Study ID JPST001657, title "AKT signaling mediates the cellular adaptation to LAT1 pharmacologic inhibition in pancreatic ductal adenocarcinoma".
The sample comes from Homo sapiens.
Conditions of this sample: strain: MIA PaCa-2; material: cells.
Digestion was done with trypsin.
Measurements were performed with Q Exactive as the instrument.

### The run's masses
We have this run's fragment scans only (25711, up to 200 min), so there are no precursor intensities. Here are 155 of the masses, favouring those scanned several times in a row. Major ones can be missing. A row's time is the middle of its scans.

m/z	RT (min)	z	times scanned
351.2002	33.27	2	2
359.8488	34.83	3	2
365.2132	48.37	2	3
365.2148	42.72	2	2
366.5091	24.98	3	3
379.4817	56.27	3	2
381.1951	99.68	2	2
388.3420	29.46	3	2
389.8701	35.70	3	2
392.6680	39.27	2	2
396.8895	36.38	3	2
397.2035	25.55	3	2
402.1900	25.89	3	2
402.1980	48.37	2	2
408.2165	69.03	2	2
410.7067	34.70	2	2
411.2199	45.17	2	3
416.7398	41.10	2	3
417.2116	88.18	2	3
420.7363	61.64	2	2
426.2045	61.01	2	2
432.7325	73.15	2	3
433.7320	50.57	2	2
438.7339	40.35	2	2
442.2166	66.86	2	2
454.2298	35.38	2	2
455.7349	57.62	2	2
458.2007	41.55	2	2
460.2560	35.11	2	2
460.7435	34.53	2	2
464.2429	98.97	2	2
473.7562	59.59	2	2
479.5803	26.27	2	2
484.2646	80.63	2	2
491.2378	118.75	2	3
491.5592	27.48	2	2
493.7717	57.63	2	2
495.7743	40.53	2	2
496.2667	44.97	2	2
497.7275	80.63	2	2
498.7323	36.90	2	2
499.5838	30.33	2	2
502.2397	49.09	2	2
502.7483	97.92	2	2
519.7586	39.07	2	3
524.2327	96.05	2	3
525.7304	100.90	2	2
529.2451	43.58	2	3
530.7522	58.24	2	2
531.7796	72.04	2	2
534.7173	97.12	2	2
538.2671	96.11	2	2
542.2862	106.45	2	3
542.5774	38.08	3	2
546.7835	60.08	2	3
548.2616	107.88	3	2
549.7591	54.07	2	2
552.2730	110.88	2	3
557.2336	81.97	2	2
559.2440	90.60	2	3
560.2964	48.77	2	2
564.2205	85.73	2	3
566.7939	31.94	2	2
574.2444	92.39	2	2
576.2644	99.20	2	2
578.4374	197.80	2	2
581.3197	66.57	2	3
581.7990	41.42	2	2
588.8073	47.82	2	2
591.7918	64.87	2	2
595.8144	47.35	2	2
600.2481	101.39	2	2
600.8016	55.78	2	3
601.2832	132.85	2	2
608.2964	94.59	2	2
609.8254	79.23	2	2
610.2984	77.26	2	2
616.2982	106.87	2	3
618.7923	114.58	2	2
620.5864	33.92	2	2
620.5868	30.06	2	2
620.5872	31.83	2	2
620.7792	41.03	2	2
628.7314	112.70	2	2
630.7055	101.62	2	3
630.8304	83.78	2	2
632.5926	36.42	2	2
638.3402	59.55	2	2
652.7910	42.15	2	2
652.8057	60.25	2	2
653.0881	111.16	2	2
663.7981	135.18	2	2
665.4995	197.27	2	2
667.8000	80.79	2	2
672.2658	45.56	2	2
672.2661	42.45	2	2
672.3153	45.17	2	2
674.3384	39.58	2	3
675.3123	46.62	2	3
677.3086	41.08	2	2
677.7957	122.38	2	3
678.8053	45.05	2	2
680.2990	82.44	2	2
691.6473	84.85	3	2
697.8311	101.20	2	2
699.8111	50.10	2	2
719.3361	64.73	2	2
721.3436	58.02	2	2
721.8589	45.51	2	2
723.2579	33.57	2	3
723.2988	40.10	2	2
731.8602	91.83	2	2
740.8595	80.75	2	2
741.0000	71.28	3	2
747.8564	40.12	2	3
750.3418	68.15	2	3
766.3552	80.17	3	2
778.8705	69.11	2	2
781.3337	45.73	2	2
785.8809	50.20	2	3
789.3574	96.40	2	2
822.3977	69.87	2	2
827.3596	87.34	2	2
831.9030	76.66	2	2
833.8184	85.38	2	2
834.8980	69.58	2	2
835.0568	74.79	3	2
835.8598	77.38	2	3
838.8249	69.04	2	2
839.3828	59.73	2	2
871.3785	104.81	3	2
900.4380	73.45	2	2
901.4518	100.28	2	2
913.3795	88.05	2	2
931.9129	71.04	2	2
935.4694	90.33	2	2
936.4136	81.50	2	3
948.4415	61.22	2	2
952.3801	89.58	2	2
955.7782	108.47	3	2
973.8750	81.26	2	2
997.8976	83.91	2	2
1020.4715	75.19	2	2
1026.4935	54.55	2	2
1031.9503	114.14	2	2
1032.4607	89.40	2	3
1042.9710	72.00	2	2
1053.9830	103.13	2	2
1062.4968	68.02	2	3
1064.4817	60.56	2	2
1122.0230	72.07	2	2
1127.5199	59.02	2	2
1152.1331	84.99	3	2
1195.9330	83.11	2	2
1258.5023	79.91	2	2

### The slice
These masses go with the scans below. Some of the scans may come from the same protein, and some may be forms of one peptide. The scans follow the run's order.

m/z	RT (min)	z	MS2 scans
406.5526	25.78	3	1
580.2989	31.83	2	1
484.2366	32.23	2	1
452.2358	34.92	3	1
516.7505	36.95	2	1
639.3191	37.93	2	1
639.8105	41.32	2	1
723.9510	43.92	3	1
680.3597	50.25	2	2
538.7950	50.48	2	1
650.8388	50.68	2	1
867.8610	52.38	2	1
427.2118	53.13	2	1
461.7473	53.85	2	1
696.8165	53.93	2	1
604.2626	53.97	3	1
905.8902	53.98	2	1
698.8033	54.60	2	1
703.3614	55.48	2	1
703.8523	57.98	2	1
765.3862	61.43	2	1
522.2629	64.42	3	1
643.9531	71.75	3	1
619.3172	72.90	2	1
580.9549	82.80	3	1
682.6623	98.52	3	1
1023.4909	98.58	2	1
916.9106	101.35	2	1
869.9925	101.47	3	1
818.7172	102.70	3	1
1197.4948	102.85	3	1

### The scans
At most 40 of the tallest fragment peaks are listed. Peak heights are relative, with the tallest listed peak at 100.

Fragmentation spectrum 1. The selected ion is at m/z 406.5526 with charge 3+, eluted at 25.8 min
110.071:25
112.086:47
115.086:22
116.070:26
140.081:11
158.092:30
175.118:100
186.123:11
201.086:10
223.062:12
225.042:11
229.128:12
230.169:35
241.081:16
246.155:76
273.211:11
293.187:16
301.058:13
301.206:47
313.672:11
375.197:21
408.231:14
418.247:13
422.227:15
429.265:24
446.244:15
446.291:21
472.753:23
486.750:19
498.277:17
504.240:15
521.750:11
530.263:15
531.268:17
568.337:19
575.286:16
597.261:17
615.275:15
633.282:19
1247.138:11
Best match: (tmt)-AQREEEAR (prob. 98%)
From: Putative protein FAM10A5 (ST13P5, Q8NFI4) (or a close relative)
Labelled peaks: 175.118 y1 | 246.155 y2 | 301.206 b1 | 112.086 immonium R-NH3 | 230.169 intact tag | 158.092 y1-NH3 | 429.265 b2 | 375.197 y3 | 568.337 b3-NH3 | 633.282 y5 | 486.750 b6++ | 293.187 b3++ | 504.240 y4 | 615.275 y5-H2O | 422.227 b5++ | 229.128 y2-NH3 | 273.211 a1 | 201.086 int(EA)

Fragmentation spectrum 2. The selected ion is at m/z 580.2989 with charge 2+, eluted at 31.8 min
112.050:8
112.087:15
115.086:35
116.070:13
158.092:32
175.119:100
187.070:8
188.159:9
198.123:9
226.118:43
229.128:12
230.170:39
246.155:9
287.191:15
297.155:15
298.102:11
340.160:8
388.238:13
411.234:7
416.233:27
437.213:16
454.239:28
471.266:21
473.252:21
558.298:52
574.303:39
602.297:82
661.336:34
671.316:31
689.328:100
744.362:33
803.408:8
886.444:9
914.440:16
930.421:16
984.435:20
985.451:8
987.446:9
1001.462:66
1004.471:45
Best match: (tmt)-GEGESPQAR (prob. 99%)
From: Vinculin (VCL, P18206)
Labelled peaks: 175.119 y1 | 689.328 b5 | 602.297 b4 | 558.298 y5 | 226.118 int(PQ) | 574.303 a4 | 230.170 intact tag | 661.336 a5 | 744.362 y7 | 158.092 y1-NH3 | 671.316 b5-H2O | 454.239 y4-NH3 | 416.233 b2 | 473.252 b3 | 471.266 y4 | 914.440 b7 | 287.191 b1 | 112.087 immonium R-NH3 | 297.155 int(PQA) | 388.238 a2 | 229.128 y2-NH3 | 886.444 a7 | 246.155 y2 | 198.123 int(PQ-CO) | 187.070 int(EG)

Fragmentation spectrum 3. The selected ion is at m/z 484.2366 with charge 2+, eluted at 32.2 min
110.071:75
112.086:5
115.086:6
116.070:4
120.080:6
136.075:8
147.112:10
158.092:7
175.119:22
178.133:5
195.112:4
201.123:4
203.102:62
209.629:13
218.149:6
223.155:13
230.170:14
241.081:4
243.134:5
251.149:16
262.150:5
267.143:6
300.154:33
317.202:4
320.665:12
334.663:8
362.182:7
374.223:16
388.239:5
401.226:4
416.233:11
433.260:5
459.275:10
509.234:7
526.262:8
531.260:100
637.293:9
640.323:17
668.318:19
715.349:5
Best match: (tmt)-GEDHPPS (prob. 80%); alternatively other (prob. 20%)
From: Mediator of RNA polymerase II transcription subunit 10 (MED10, Q9BTT4), if the peptide is right
Labelled peaks: 531.260 b3 | 110.071 immonium H | 203.102 y2 | 300.154 y3 | 668.318 b4 | 640.323 a4 | 230.170 intact tag | 416.233 b2 | 334.663 b4++ | 388.239 a2 | 195.112 int(PP)

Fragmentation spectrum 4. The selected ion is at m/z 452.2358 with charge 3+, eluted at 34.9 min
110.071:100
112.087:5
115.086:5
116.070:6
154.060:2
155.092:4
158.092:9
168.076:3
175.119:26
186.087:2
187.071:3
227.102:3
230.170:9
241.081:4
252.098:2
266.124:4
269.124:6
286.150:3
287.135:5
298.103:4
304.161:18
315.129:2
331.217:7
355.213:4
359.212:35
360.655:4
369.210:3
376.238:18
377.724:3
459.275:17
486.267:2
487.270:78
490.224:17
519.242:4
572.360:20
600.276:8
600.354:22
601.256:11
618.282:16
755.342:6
Best match: (tmt)-EQIHQGEER (prob. 99%)
From: Structural maintenance of chromosomes protein 6 (SMC6, Q96SB8)
Labelled peaks: 110.071 immonium H | 487.270 b2 | 359.212 b1 | 175.119 y1 | 600.354 b3 | 572.360 a3 | 304.161 y2 | 490.224 y4 | 459.275 a2 | 618.282 y5 | 601.256 y5-NH3 | 230.170 intact tag | 158.092 y1-NH3 | 600.276 y5-H2O | 331.217 a1 | 755.342 y6 | 112.087 immonium R-NH3 | 287.135 y2-NH3 | 266.124 int(HQ) | 187.071 int(GE) | 369.210 b4++ | 286.150 y2-H2O | 315.129 int(QGE) | 186.087 int(QG)

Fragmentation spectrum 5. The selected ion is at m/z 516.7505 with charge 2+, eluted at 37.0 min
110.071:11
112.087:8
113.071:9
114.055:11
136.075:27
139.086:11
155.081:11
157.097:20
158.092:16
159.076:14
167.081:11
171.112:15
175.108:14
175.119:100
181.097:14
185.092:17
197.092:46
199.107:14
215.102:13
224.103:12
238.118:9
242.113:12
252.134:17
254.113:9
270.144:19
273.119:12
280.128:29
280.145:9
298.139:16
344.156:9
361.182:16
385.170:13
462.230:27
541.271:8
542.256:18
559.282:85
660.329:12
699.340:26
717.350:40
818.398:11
Best match: (ac)-ATTGTPTADR (prob. 99%)
From: Dipeptidyl peptidase 9 (DPP9, Q86TI2)
Labelled peaks: 175.119 y1 | 559.282 y5 | 197.092 b2-H2O | 717.350 y7 | 462.230 y4 | 699.340 y7-H2O | 270.144 int(PTA) | 542.256 y5-NH3 | 252.134 int(PTA-H2O) | 298.139 b3-H2O | 158.092 y1-NH3 | 361.182 y3 | 171.112 int(TP-CO) | 181.097 int(TP-H2O) | 159.076 int(TG) | 199.107 int(TP) | 215.102 b2 | 385.170 int(PTAD) | 273.119 y2-NH3 | 660.329 y6 | 818.398 y8 | 114.055 b1 | 280.145 y5++ | 344.156 y3-NH3 | 541.271 y5-H2O | 112.087 immonium R-NH3

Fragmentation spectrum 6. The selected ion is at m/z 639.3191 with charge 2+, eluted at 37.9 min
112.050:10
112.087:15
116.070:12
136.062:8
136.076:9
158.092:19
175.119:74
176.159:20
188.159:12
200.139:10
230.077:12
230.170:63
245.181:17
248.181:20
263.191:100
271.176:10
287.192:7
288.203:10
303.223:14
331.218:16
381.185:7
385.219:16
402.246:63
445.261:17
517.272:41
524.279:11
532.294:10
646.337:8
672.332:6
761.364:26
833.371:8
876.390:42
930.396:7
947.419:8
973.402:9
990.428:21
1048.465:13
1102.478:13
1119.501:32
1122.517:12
Best match: (tmt)-TNSNDDNIR (prob. 99%)
From: THO complex subunit 5 (THOC5, Q13769)
Labelled peaks: 175.119 y1 | 402.246 y3 | 230.170 intact tag | 876.390 b6 | 517.272 y4 | 761.364 b5 | 990.428 b7 | 158.092 y1-NH3 | 445.261 b2 | 385.219 y3-NH3 | 331.218 b1 | 112.087 immonium R-NH3 | 303.223 a1 | 230.077 int(ND) | 288.203 y2 | 271.176 y2-NH3 | 532.294 b3 | 973.402 b7-NH3 | 947.419 y8 | 833.371 y7 | 646.337 b4 | 930.396 y8-NH3

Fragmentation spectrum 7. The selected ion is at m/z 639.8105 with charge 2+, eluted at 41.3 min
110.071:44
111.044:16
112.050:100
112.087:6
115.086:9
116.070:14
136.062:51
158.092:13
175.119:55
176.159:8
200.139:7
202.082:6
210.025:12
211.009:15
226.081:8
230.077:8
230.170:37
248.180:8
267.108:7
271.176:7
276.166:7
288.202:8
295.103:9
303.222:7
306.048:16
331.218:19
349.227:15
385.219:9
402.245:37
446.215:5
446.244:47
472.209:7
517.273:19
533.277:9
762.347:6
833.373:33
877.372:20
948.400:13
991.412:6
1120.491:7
Relative to scan 6, this peptide measures about 0.98 Da heavier. The peaks in common include that scan's b1, y1, y2, y3, y4 and y7. Shifted by that mass: that scan's b2 to 446.244, b3 to 533.277, b5 to 762.347, b6 to 877.372, b7 to 991.412.
Best match: (tmt)-TN(deam)SNDDNIR (prob. 99%)
From: THO complex subunit 5 (THOC5, Q13769)
Labelled peaks: 175.119 y1 | 446.244 b2 | 230.170 intact tag | 402.245 y3 | 833.373 y7 | 877.372 b6 | 517.273 y4 | 331.218 b1 | 948.400 y8 | 158.092 y1-NH3 | 533.277 b3 | 385.219 y3-NH3 | 230.077 int(ND) | 288.202 y2 | 303.222 a1 | 271.176 y2-NH3 | 762.347 b5 | 991.412 b7 | 112.087 immonium R-NH3 | 202.082 int(SN)

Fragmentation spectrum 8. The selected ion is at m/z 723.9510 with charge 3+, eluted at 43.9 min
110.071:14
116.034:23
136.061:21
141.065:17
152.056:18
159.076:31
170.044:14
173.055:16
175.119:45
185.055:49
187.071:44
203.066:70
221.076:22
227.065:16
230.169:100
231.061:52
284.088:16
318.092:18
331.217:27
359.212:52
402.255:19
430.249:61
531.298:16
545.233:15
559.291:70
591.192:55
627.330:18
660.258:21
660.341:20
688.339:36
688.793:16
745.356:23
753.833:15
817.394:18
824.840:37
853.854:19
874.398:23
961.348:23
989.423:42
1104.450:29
Best match: (tmt)-EAEEGEDDRDSAN(deam)GEDDS (prob. 90%)
From: Heterogeneous nuclear ribonucleoproteins C1/C2 (HNRNPC, P07910)
Labelled peaks: 230.169 intact tag | 559.291 b3 | 203.066 y2-H2O | 430.249 b2 | 359.212 b1 | 231.061 int(DD) | 187.071 int(EG) | 989.423 b7 | 824.840 b13++ | 688.339 b4 | 159.076 int(SA) | 1104.450 b8 | 331.217 a1 | 874.398 b6 | 745.356 b5 | 221.076 y2 | 660.341 a4 | 402.255 a2 | 318.092 y3-H2O | 141.065 int(SA-H2O) | 173.055 int(N(deam)G) | 531.298 a3

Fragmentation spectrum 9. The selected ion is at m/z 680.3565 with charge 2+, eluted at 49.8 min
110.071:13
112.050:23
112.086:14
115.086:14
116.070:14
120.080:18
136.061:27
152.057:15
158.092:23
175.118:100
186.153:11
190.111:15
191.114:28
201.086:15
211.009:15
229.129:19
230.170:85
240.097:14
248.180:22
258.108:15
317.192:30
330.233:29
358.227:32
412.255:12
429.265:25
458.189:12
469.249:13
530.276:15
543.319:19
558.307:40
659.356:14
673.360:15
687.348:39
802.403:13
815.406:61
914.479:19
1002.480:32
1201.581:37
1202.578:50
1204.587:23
Best match: (tmt)-QAEEQVEAAR (prob. 99%)
From: Helicase SRCAP (SRCAP, Q6ZRS2)
Labelled peaks: 175.118 y1 | 230.170 intact tag | 815.406 b5 | 558.307 b3 | 687.348 b4 | 1002.480 y9 | 358.227 b1 | 317.192 y3 | 330.233 a1 | 429.265 b2 | 158.092 y1-NH3 | 229.129 y2-NH3 | 914.479 b6 | 673.360 y6 | 201.086 int(AE) | 258.108 int(EQ) | 659.356 a4 | 240.097 int(EQ-H2O) | 112.086 immonium R-NH3 | 802.403 y7 | 458.189 int(AEEQ)

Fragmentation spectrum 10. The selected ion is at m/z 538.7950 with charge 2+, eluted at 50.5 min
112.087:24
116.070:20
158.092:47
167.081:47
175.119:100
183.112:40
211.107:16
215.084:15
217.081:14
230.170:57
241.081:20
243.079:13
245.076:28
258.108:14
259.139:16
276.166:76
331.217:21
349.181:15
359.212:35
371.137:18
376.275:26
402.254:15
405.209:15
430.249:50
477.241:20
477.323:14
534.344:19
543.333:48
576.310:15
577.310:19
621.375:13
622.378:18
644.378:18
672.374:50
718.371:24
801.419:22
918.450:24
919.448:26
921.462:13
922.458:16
Best match: (tmt)-EALEETR (prob. 85%); alternatively other (prob. 15%)
From: Mediator of RNA polymerase II transcription subunit 26 (MED26, O95402)
Labelled peaks: 175.119 y1 | 276.166 y2 | 230.170 intact tag | 672.374 b4 | 430.249 b2 | 543.333 b3 | 158.092 y1-NH3 | 359.212 b1 | 718.371 y6 | 112.087 immonium R-NH3 | 801.419 b5 | 331.217 a1 | 644.378 a4 | 259.139 y2-NH3 | 402.254 a2 | 405.209 y3

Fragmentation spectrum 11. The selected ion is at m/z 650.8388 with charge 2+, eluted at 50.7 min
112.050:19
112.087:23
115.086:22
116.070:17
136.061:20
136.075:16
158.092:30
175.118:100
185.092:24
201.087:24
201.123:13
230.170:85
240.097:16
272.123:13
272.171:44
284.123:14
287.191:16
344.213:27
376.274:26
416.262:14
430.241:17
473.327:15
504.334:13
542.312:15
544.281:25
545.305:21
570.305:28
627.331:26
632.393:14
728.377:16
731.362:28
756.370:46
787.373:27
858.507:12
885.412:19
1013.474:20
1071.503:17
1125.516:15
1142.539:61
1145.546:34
Best match: (tmt)-GGPEGEEQIR (prob. 99%)
From: Vinculin (VCL, P18206)
Labelled peaks: 175.118 y1 | 230.170 intact tag | 756.370 b6 | 158.092 y1-NH3 | 731.362 y6 | 570.305 b4 | 344.213 b2 | 627.331 b5 | 112.087 immonium R-NH3 | 545.305 y4 | 1013.474 b8 | 885.412 b7 | 287.191 b1 | 728.377 a6 | 542.312 a4 | 284.123 int(GPE) | 416.262 y3

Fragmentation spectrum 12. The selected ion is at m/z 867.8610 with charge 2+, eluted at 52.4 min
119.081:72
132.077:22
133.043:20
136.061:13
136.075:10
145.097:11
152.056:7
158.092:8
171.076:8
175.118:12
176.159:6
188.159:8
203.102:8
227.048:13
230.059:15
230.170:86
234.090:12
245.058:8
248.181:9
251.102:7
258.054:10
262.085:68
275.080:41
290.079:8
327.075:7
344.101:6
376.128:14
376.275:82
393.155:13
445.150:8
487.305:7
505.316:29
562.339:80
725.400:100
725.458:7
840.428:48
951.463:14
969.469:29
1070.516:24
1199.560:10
Best match: TC(cam)NC(cam)ETEDYGEK(tmt) (prob. 99%)
From: Heterogeneous nuclear ribonucleoprotein U (HNRNPU, Q00839)
Labelled peaks: 725.400 y4 | 230.170 intact tag | 376.275 y1 | 562.339 y3 | 262.085 b2 | 840.428 y5 | 275.080 int(C(cam)N) | 969.469 y6 | 505.316 y2 | 1070.516 y7 | 133.043 immonium C(cam) | 376.128 b3 | 951.463 y6-H2O | 234.090 a2 | 1199.560 y8 | 136.075 immonium Y | 290.079 int(C(cam)E) | 487.305 y2-H2O

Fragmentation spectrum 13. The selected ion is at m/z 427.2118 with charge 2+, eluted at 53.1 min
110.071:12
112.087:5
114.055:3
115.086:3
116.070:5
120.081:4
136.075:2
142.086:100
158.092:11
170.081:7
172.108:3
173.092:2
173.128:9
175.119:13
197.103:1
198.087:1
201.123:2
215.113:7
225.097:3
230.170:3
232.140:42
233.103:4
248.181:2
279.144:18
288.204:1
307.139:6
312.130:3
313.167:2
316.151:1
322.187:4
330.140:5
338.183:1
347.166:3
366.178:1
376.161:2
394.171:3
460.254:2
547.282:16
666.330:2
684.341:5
Best match: no peptide assigned

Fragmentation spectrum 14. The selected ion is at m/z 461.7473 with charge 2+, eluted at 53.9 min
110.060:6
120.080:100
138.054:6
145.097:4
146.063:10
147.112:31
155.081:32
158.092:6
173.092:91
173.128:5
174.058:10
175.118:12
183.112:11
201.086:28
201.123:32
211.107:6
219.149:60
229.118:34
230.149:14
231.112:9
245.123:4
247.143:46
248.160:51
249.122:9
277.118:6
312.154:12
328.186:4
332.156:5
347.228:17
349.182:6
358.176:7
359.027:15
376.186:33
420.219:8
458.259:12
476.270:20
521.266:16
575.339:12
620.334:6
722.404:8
Best match: no reliable match

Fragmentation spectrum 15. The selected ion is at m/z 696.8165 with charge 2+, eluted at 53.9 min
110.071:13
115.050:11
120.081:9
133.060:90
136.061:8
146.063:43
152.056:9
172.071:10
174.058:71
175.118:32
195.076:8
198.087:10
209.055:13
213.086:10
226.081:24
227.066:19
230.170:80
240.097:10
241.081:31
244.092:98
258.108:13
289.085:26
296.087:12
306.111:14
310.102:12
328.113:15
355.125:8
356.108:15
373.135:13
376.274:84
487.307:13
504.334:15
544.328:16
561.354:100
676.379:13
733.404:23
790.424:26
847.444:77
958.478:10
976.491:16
Best match: (ac)-MDQEGGGDGQK(tmt) (prob. 99%)
From: Histone-lysine N-methyltransferase SETD1A (SETD1A, O15047)
Labelled peaks: 561.354 y3 | 244.092 int(DQ) | 376.274 y1 | 230.170 intact tag | 847.444 y7 | 174.058 b1 | 146.063 a1 | 790.424 y6 | 289.085 b2 | 733.404 y5 | 544.328 y3-NH3 | 976.491 y8 | 504.334 y2 | 487.307 y2-NH3 | 676.379 y4 | 373.135 int(DQE) | 258.108 int(QE) | 115.050 int(GG) | 240.097 int(QE-H2O) | 958.478 y8-H2O | 172.071 int(GGG) | 355.125 int(DQE-H2O)

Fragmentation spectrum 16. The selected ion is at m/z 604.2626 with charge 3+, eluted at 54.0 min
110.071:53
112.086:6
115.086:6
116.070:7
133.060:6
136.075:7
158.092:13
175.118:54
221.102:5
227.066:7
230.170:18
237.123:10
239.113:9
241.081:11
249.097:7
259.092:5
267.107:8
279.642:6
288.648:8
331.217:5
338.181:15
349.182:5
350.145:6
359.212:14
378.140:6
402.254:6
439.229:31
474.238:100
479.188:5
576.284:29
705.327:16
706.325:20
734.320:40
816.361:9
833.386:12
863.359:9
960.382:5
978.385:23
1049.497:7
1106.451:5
Best match: (tmt)-EDMEEDQEHTYR (prob. 99%)
From: Transmembrane 9 superfamily member 4 (TM9SF4, Q92544)
Labelled peaks: 474.238 b2 | 175.118 y1 | 110.071 immonium H | 734.320 b4 | 439.229 y3 | 576.284 y4 | 978.385 b6 | 706.325 a4 | 230.170 intact tag | 705.327 y5 | 338.181 y2 | 359.212 b1 | 158.092 y1-NH3 | 833.386 y6 | 241.081 int(EE-H2O) | 863.359 b5 | 239.113 int(HT) | 816.361 y6-NH3 | 267.107 int(EH) | 288.648 y4++ | 249.097 int(EH-H2O) | 136.075 immonium Y | 279.642 y4-H2O++ | 112.086 immonium R-NH3 | 960.382 b6-H2O | 1106.451 b7 | 259.092 int(EE) | 221.102 int(HT-H2O) | 331.217 a1

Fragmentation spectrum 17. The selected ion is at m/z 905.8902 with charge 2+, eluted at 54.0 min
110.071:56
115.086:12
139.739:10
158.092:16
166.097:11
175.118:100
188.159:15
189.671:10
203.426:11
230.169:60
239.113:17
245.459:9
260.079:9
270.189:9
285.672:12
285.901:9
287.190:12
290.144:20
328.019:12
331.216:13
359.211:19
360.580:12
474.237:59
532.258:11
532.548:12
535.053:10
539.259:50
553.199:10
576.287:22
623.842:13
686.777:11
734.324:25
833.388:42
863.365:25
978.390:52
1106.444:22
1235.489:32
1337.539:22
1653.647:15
Same neutral mass as scan 16, at another charge and at about the same time. Recurring here: scan 16's b2, b4, b5, b6, b7, y1, y4 and y6.
Best match: (tmt)-EDMEEDQEHTYR (prob. 99%)
From: Transmembrane 9 superfamily member 4 (TM9SF4, Q92544)
Labelled peaks: 175.118 y1 | 230.169 intact tag | 474.237 b2 | 110.071 immonium H | 978.390 b6 | 833.388 y6 | 1235.489 b8 | 863.365 b5 | 734.324 b4 | 1106.444 b7 | 576.287 y4 | 1337.539 y10 | 359.211 b1 | 239.113 int(HT) | 158.092 y1-NH3 | 331.216 a1 | 686.777 b9++

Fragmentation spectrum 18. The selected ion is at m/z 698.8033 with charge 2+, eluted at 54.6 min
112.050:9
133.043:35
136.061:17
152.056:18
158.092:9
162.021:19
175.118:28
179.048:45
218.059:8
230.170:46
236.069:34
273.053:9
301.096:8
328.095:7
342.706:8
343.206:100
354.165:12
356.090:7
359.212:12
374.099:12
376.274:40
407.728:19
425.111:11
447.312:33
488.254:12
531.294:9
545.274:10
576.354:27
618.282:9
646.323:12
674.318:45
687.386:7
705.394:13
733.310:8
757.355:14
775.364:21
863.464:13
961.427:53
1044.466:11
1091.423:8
Best match: (tmt)-EEGETADTVGC(cam) (prob. 90%)
From: DNA topoisomerase 1 (TOP1, P11387)
Labelled peaks: 961.427 b7 | 230.170 intact tag | 674.318 b4 | 179.048 y1 | 133.043 immonium C(cam) | 236.069 y2 | 775.364 b5 | 757.355 b5-H2O | 359.212 b1 | 646.323 a4 | 488.254 b2 | 1044.466 b8-H2O | 545.274 b3 | 218.059 y2-H2O

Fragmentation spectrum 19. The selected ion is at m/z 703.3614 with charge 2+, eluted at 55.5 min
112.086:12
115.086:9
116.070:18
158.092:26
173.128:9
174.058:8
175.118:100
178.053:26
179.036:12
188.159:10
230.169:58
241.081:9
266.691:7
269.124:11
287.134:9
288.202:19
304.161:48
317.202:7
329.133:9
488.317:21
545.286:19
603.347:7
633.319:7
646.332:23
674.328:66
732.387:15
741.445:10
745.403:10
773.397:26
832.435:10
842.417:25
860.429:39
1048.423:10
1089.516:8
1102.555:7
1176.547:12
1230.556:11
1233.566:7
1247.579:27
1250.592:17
Best match: (tmt)-SGGNEVSIEER (prob. 99%)
From: WD repeat-containing protein 43 (WDR43, Q15061)
Labelled peaks: 175.118 y1 | 674.328 b5 | 230.169 intact tag | 304.161 y2 | 860.429 b7 | 158.092 y1-NH3 | 773.397 b6 | 842.417 b7-H2O | 646.332 a5 | 545.286 b4 | 732.387 y6 | 112.086 immonium R-NH3 | 832.435 a7 | 745.403 a6 | 287.134 y2-NH3 | 1089.516 y10 | 317.202 b1 | 1102.555 b9 | 633.319 y5

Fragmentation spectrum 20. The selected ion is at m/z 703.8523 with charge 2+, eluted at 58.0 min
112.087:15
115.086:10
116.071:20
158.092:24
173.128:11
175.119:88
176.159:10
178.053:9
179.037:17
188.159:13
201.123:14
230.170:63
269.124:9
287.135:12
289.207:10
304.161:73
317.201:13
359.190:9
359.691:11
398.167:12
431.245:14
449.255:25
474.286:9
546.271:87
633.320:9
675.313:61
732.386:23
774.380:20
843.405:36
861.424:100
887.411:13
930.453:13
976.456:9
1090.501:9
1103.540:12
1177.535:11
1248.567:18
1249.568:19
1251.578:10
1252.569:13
Against scan 19, this peptide measures about 0.98 Da heavier. Shared peaks include that scan's b1, y1, y2, y5 and y6. Moved by the same mass: that scan's b4 to 546.271, b5 to 675.313, b6 to 774.380, b9 to 1103.540, y10 to 1090.501.
Best match: (tmt)-SGGN(deam)EVSIEER (prob. 99%)
From: WD repeat-containing protein 43 (WDR43, Q15061)
Labelled peaks: 175.119 y1 | 546.271 b4 | 304.161 y2 | 230.170 intact tag | 675.313 b5 | 843.405 b7-H2O | 158.092 y1-NH3 | 732.386 y6 | 774.380 b6 | 112.087 immonium R-NH3 | 431.245 b3 | 201.123 int(SI) | 317.201 b1 | 287.135 y2-NH3 | 1103.540 b9 | 173.128 int(SI-CO) | 289.207 a1 | 1090.501 y10 | 976.456 y8 | 633.320 y5

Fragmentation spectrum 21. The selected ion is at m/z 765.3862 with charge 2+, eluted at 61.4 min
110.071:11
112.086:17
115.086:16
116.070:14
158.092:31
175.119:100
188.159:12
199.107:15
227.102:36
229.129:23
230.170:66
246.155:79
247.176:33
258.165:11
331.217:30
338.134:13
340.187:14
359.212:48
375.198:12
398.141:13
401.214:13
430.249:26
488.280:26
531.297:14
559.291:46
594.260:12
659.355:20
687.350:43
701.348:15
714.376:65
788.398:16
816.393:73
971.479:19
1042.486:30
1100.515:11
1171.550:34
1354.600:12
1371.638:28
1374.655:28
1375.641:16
Best match: (tmt)-EAEQEPELEAR (prob. 99%)
From: Intraflagellar transport protein 140 homolog (IFT140, Q96RY7)
Labelled peaks: 175.119 y1 | 246.155 y2 | 816.393 b5 | 230.170 intact tag | 714.376 y6 | 359.212 b1 | 559.291 b3 | 687.350 b4 | 227.102 int(EP) | 1171.550 y10 | 158.092 y1-NH3 | 331.217 a1 | 1042.486 b7 | 430.249 b2 | 488.280 y4 | 229.129 y2-NH3 | 659.355 a4 | 971.479 y8 | 112.086 immonium R-NH3 | 788.398 a5 | 199.107 int(EP-CO) | 340.187 int(PEL) | 531.297 a3 | 375.198 y3 | 1100.515 y9

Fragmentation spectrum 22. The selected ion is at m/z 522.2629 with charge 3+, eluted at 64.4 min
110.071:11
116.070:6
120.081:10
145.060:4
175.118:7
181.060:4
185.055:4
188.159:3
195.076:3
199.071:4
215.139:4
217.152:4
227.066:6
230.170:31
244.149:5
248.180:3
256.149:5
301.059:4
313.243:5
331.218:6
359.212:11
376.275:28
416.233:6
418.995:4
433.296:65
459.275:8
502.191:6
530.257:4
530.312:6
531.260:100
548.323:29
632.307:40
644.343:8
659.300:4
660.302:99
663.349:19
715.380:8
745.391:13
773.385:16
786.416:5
Best match: (tmt)-EGDELEDN(deam)GK(tmt) (prob. 99%)
From: AP-3 complex subunit beta-1 (AP3B1, O00203)
Labelled peaks: 531.260 b3 | 660.302 b4 | 433.296 y2 | 632.307 a4 | 230.170 intact tag | 548.323 y3 | 376.275 y1 | 663.349 y4 | 773.385 b5 | 745.391 a5 | 359.212 b1 | 416.233 b2 | 331.218 a1 | 530.312 y3-H2O | 217.152 y2++

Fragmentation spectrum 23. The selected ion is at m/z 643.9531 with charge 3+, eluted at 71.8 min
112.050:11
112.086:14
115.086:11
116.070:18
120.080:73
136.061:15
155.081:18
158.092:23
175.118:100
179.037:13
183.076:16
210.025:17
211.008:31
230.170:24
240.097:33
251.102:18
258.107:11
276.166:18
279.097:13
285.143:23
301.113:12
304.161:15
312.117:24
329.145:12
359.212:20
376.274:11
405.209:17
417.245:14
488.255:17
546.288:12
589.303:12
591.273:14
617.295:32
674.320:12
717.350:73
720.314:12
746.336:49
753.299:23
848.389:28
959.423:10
Best match: (tmt)-EEEEFTTDEADETR (prob. 98%)
From: DNA-directed primase/polymerase protein (PRIMPOL, Q96LW4)
Labelled peaks: 175.118 y1 | 120.080 immonium F | 746.336 b4 | 617.295 b3 | 230.170 intact tag | 158.092 y1-NH3 | 359.212 b1 | 276.166 y2 | 488.255 b2 | 405.209 y3 | 591.273 y5 | 112.086 immonium R-NH3 | 720.314 y6 | 589.303 a3

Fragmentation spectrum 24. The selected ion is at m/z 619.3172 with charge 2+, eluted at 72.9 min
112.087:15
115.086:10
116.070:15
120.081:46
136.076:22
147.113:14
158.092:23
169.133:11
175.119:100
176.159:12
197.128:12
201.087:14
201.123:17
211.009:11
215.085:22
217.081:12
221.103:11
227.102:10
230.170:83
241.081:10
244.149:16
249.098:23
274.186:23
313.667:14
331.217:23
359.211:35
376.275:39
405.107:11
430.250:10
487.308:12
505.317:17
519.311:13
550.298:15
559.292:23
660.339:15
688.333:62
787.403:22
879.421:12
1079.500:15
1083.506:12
Best match: (tmt)-EAEEVFER (prob. 99%)
From: Telomeric repeat-binding factor 1 (TERF1, P54274)
Labelled peaks: 175.119 y1 | 230.170 intact tag | 688.333 b4 | 120.081 immonium F | 359.211 b1 | 559.292 b3 | 331.217 a1 | 158.092 y1-NH3 | 787.403 b5 | 660.339 a4 | 550.298 y4 | 112.087 immonium R-NH3 | 201.087 int(AE) | 879.421 y7 | 430.250 b2

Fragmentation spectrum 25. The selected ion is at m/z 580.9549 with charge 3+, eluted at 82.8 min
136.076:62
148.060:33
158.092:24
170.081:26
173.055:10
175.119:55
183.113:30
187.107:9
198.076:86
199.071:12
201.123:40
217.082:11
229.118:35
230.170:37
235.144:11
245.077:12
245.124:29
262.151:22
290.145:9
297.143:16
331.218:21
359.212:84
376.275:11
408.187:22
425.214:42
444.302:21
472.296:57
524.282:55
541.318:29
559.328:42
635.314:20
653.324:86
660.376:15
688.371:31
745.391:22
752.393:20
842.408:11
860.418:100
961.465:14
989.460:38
Best match: (tmt)-EISEGDEVEVYSR (prob. 99%)
From: RNA-binding protein FXR1 (FXR1, P51114)
Labelled peaks: 860.418 b6 | 653.324 y5 | 359.212 b1 | 136.076 immonium Y | 472.296 b2 | 524.282 y4 | 175.119 y1 | 559.328 b3 | 425.214 y3 | 201.123 int(IS) | 989.460 b7 | 230.170 intact tag | 229.118 int(EV) | 688.371 b4 | 183.113 int(IS-H2O) | 245.124 y2-NH3 | 541.318 b3-H2O | 158.092 y1-NH3 | 262.151 y2 | 408.187 y3-NH3 | 745.391 b5 | 331.218 a1 | 444.302 a2 | 635.314 y5-H2O | 752.393 y6 | 660.376 a4 | 961.465 a7 | 199.071 int(SE-H2O) | 245.077 int(DE) | 217.082 int(SE) | 842.408 b6-H2O | 173.055 int(GD)

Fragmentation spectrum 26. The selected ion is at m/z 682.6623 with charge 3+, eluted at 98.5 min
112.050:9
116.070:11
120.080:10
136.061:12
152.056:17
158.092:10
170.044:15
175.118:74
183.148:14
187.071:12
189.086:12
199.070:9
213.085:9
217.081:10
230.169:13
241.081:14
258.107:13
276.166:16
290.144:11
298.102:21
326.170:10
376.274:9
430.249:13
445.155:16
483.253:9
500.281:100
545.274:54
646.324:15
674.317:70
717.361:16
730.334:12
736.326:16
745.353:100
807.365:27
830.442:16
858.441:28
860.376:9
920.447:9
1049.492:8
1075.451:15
Best match: (tmt)-AEDEALLSEEDDPIDR (prob. 99%)
From: Neurogenic locus notch homolog protein 2 (NOTCH2, Q04721)
Labelled peaks: 745.353 b5 | 500.281 y4 | 175.118 y1 | 674.317 b4 | 545.274 b3 | 858.441 b6 | 717.361 a5 | 445.155 int(EDEA) | 830.442 a6 | 1075.451 y9 | 646.324 a4 | 230.169 intact tag | 430.249 b2 | 730.334 y6 | 189.086 int(SE-CO) | 290.144 y2 | 217.081 int(SE) | 326.170 int(DPI) | 158.092 y1-NH3 | 213.085 int(DP) | 199.070 int(SE-H2O) | 483.253 y4-NH3

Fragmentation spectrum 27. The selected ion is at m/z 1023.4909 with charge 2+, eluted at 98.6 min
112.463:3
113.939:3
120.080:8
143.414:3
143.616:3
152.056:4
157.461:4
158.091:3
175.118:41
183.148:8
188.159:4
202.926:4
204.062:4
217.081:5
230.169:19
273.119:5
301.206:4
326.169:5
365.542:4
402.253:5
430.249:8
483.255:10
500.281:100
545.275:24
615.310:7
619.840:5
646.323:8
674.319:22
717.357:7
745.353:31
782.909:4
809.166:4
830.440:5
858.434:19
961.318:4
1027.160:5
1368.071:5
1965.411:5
The same neutral mass as scan 26, in a different charge state and at about the same time. The peaks in common include scan 26's b2, b3, b4, b5, b6, y1 and y4.
Best match: (tmt)-AEDEALLSEEDDPIDR (prob. 99%)
From: Neurogenic locus notch homolog protein 2 (NOTCH2, Q04721)
Labelled peaks: 500.281 y4 | 175.118 y1 | 745.353 b5 | 545.275 b3 | 674.319 b4 | 858.434 b6 | 230.169 intact tag | 483.255 y4-NH3 | 430.249 b2 | 646.323 a4 | 615.310 y5 | 717.357 a5 | 830.440 a6 | 402.253 a2 | 326.169 int(DPI) | 273.119 y2-NH3 | 217.081 int(SE) | 301.206 b1 | 158.091 y1-NH3

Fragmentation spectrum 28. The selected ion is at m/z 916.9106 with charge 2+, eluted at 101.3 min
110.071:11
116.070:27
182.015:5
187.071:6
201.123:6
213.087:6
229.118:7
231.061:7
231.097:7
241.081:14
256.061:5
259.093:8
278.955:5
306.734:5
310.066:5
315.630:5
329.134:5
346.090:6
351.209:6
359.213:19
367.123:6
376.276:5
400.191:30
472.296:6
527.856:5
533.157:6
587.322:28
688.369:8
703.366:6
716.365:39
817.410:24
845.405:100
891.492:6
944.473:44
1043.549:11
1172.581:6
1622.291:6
Best match: (tmt)-ELDEEVVEEADDDP (prob. 99%)
From: Intraflagellar transport protein 140 homolog (IFT140, Q96RY7)
Labelled peaks: 845.405 b5 | 944.473 b6 | 716.365 b4 | 587.322 b3 | 116.070 y1 | 817.410 a5 | 359.213 b1 | 241.081 int(EE-H2O) | 1043.549 b7 | 259.093 int(EE) | 688.369 a4 | 229.118 int(LD) | 231.097 y2 | 231.061 int(DD) | 201.123 int(LD-CO) | 472.296 b2 | 1172.581 b8 | 187.071 int(AD) | 213.087 y2-H2O

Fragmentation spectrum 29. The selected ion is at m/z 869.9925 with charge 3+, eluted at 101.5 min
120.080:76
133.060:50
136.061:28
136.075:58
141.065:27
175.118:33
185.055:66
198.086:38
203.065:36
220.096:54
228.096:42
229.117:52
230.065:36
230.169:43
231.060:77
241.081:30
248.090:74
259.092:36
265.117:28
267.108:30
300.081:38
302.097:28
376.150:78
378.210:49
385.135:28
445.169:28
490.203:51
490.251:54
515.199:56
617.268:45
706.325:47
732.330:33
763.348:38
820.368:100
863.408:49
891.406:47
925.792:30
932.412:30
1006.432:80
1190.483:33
Best match: (tmt)-MESEGGADDS(ph)AEEGDLLDDDDN (prob. 90%)
From: Heterogeneous nuclear ribonucleoproteins C1/C2 (HNRNPC, P07910)
Labelled peaks: 820.368 b6 | 1006.432 b8 | 231.060 y2-NH3 | 248.090 y2 | 490.251 b2 | 133.060 y1 | 863.408 a7 | 706.325 b4 | 891.406 b7 | 230.169 intact tag | 763.348 b5 | 1190.483 b10-H3PO4 | 302.097 int(ADD)

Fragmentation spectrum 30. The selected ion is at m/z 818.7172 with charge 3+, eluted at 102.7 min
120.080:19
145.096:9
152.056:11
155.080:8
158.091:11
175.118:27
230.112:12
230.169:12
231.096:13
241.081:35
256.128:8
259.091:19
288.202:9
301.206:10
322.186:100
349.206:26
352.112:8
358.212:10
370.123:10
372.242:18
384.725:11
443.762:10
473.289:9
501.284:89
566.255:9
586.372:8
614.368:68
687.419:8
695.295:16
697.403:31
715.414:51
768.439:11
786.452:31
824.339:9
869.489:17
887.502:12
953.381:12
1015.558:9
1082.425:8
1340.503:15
Best match: (tmt)-AAELTATQVEEEEEEEDFR (prob. 99%)
From: WD repeat and HMG-box DNA-binding protein 1 (WDHD1, O75717)
Labelled peaks: 322.186 y2 | 501.284 b3 | 614.368 b4 | 715.414 b5 | 241.081 int(EE-H2O) | 697.403 b5-H2O | 786.452 b6 | 175.118 y1 | 120.080 immonium F | 259.091 int(EE) | 372.242 b2 | 869.489 b7-H2O | 695.295 y5 | 1340.503 y10 | 231.096 int(EE-CO) | 230.169 intact tag | 230.112 int(TQ) | 887.502 b7 | 953.381 y7 | 158.091 y1-NH3 | 768.439 b6-H2O | 301.206 b1 | 566.255 y4 | 824.339 y6 | 1015.558 b8 | 473.289 a3 | 586.372 a4 | 687.419 a5 | 1082.425 y8

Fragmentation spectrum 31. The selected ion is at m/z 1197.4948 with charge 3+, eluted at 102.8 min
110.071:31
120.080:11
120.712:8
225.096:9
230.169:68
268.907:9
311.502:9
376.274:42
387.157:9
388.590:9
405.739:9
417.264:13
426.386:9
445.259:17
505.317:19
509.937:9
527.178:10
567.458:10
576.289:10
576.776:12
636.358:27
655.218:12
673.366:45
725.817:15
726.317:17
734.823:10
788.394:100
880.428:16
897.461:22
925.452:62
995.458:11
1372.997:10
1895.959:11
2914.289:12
Best match: (tmt)-SQLDDHPES(ph)DDEENFIDANDDEDMEK(tmt) (prob. 90%)
From: CCAAT/enhancer-binding protein zeta (CEBPZ, Q03701)
Labelled peaks: 788.394 b5 | 230.169 intact tag | 925.452 b6 | 673.366 b4 | 376.274 y1 | 110.071 immonium H | 636.358 y3 | 897.461 a6 | 505.317 y2 | 726.317 b11-H3PO4++ 13C | 445.259 b2 | 880.428 y5 | 725.817 b11-H3PO4++ | 417.264 a2 | 120.080 immonium F | 995.458 y6

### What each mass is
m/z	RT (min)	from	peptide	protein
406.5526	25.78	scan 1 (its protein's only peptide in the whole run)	(tmt)-AQREEEAR	ST13P5 (or a close relative) (rests on one peptide)
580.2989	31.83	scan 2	(tmt)-GEGESPQAR	VCL
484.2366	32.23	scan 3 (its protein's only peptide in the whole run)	(tmt)-GEDHPPS (uncertain)	MED10, if the peptide is right (rests on one peptide)
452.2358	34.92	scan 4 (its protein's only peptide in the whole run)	(tmt)-EQIHQGEER	SMC6 (rests on one peptide)
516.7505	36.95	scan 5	(ac)-ATTGTPTADR	DPP9
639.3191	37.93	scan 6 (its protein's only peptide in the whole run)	(tmt)-TNSNDDNIR	THOC5 (rests on one peptide)
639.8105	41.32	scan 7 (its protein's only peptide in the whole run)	(tmt)-TN(deam)SNDDNIR	THOC5 (rests on one peptide)
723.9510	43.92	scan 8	(tmt)-EAEEGEDDRDSAN(deam)GEDDS	HNRNPC
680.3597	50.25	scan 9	(tmt)-QAEEQVEAAR	SRCAP
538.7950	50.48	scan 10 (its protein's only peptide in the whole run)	(tmt)-EALEETR	MED26 (rests on one peptide)
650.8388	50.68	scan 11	(tmt)-GGPEGEEQIR	VCL
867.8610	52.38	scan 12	TC(cam)NC(cam)ETEDYGEK(tmt)	HNRNPU
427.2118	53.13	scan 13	not assigned	-
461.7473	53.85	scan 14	not assigned	-
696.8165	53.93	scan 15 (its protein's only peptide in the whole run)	(ac)-MDQEGGGDGQK(tmt)	SETD1A (rests on one peptide)
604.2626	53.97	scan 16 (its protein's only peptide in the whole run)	(tmt)-EDMEEDQEHTYR	TM9SF4 (rests on one peptide)
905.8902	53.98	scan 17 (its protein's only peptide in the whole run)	(tmt)-EDMEEDQEHTYR	TM9SF4 (rests on one peptide)
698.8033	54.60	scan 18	(tmt)-EEGETADTVGC(cam)	TOP1
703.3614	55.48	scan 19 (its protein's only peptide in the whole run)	(tmt)-SGGNEVSIEER	WDR43 (rests on one peptide)
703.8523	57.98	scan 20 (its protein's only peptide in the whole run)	(tmt)-SGGN(deam)EVSIEER	WDR43 (rests on one peptide)
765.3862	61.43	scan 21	(tmt)-EAEQEPELEAR	IFT140
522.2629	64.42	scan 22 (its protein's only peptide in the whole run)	(tmt)-EGDELEDN(deam)GK(tmt)	AP3B1 (rests on one peptide)
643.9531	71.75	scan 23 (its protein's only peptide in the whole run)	(tmt)-EEEEFTTDEADETR	PRIMPOL (rests on one peptide)
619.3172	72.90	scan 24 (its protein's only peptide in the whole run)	(tmt)-EAEEVFER	TERF1 (rests on one peptide)
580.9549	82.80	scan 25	(tmt)-EISEGDEVEVYSR	FXR1
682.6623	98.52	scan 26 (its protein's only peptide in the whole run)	(tmt)-AEDEALLSEEDDPIDR	NOTCH2 (rests on one peptide)
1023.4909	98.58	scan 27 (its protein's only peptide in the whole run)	(tmt)-AEDEALLSEEDDPIDR	NOTCH2 (rests on one peptide)
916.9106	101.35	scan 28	(tmt)-ELDEEVVEEADDDP	IFT140
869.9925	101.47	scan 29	(tmt)-MESEGGADDS(ph)AEEGDLLDDDDN	HNRNPC
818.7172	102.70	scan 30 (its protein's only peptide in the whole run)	(tmt)-AAELTATQVEEEEEEEDFR	WDHD1 (rests on one peptide)
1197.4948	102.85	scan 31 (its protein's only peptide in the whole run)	(tmt)-SQLDDHPES(ph)DDEENFIDANDDEDMEK(tmt)	CEBPZ (rests on one peptide)

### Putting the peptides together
- Scans 2 and 11: 2 peptides of Vinculin (VCL, P18206). These scans cover residues 400-409 and 562-570 of its 1134 residues.
- Scans 8 and 29: 2 peptides of Heterogeneous nuclear ribonucleoproteins C1/C2 (HNRNPC, P07910). These scans cover residues 251-272 and 289-306 of its 306 residues.
- Scans 21 and 28: 2 peptides of Intraflagellar transport protein 140 homolog (IFT140, Q96RY7). These scans cover residues 838-848 and 1449-1462 of its 1462 residues.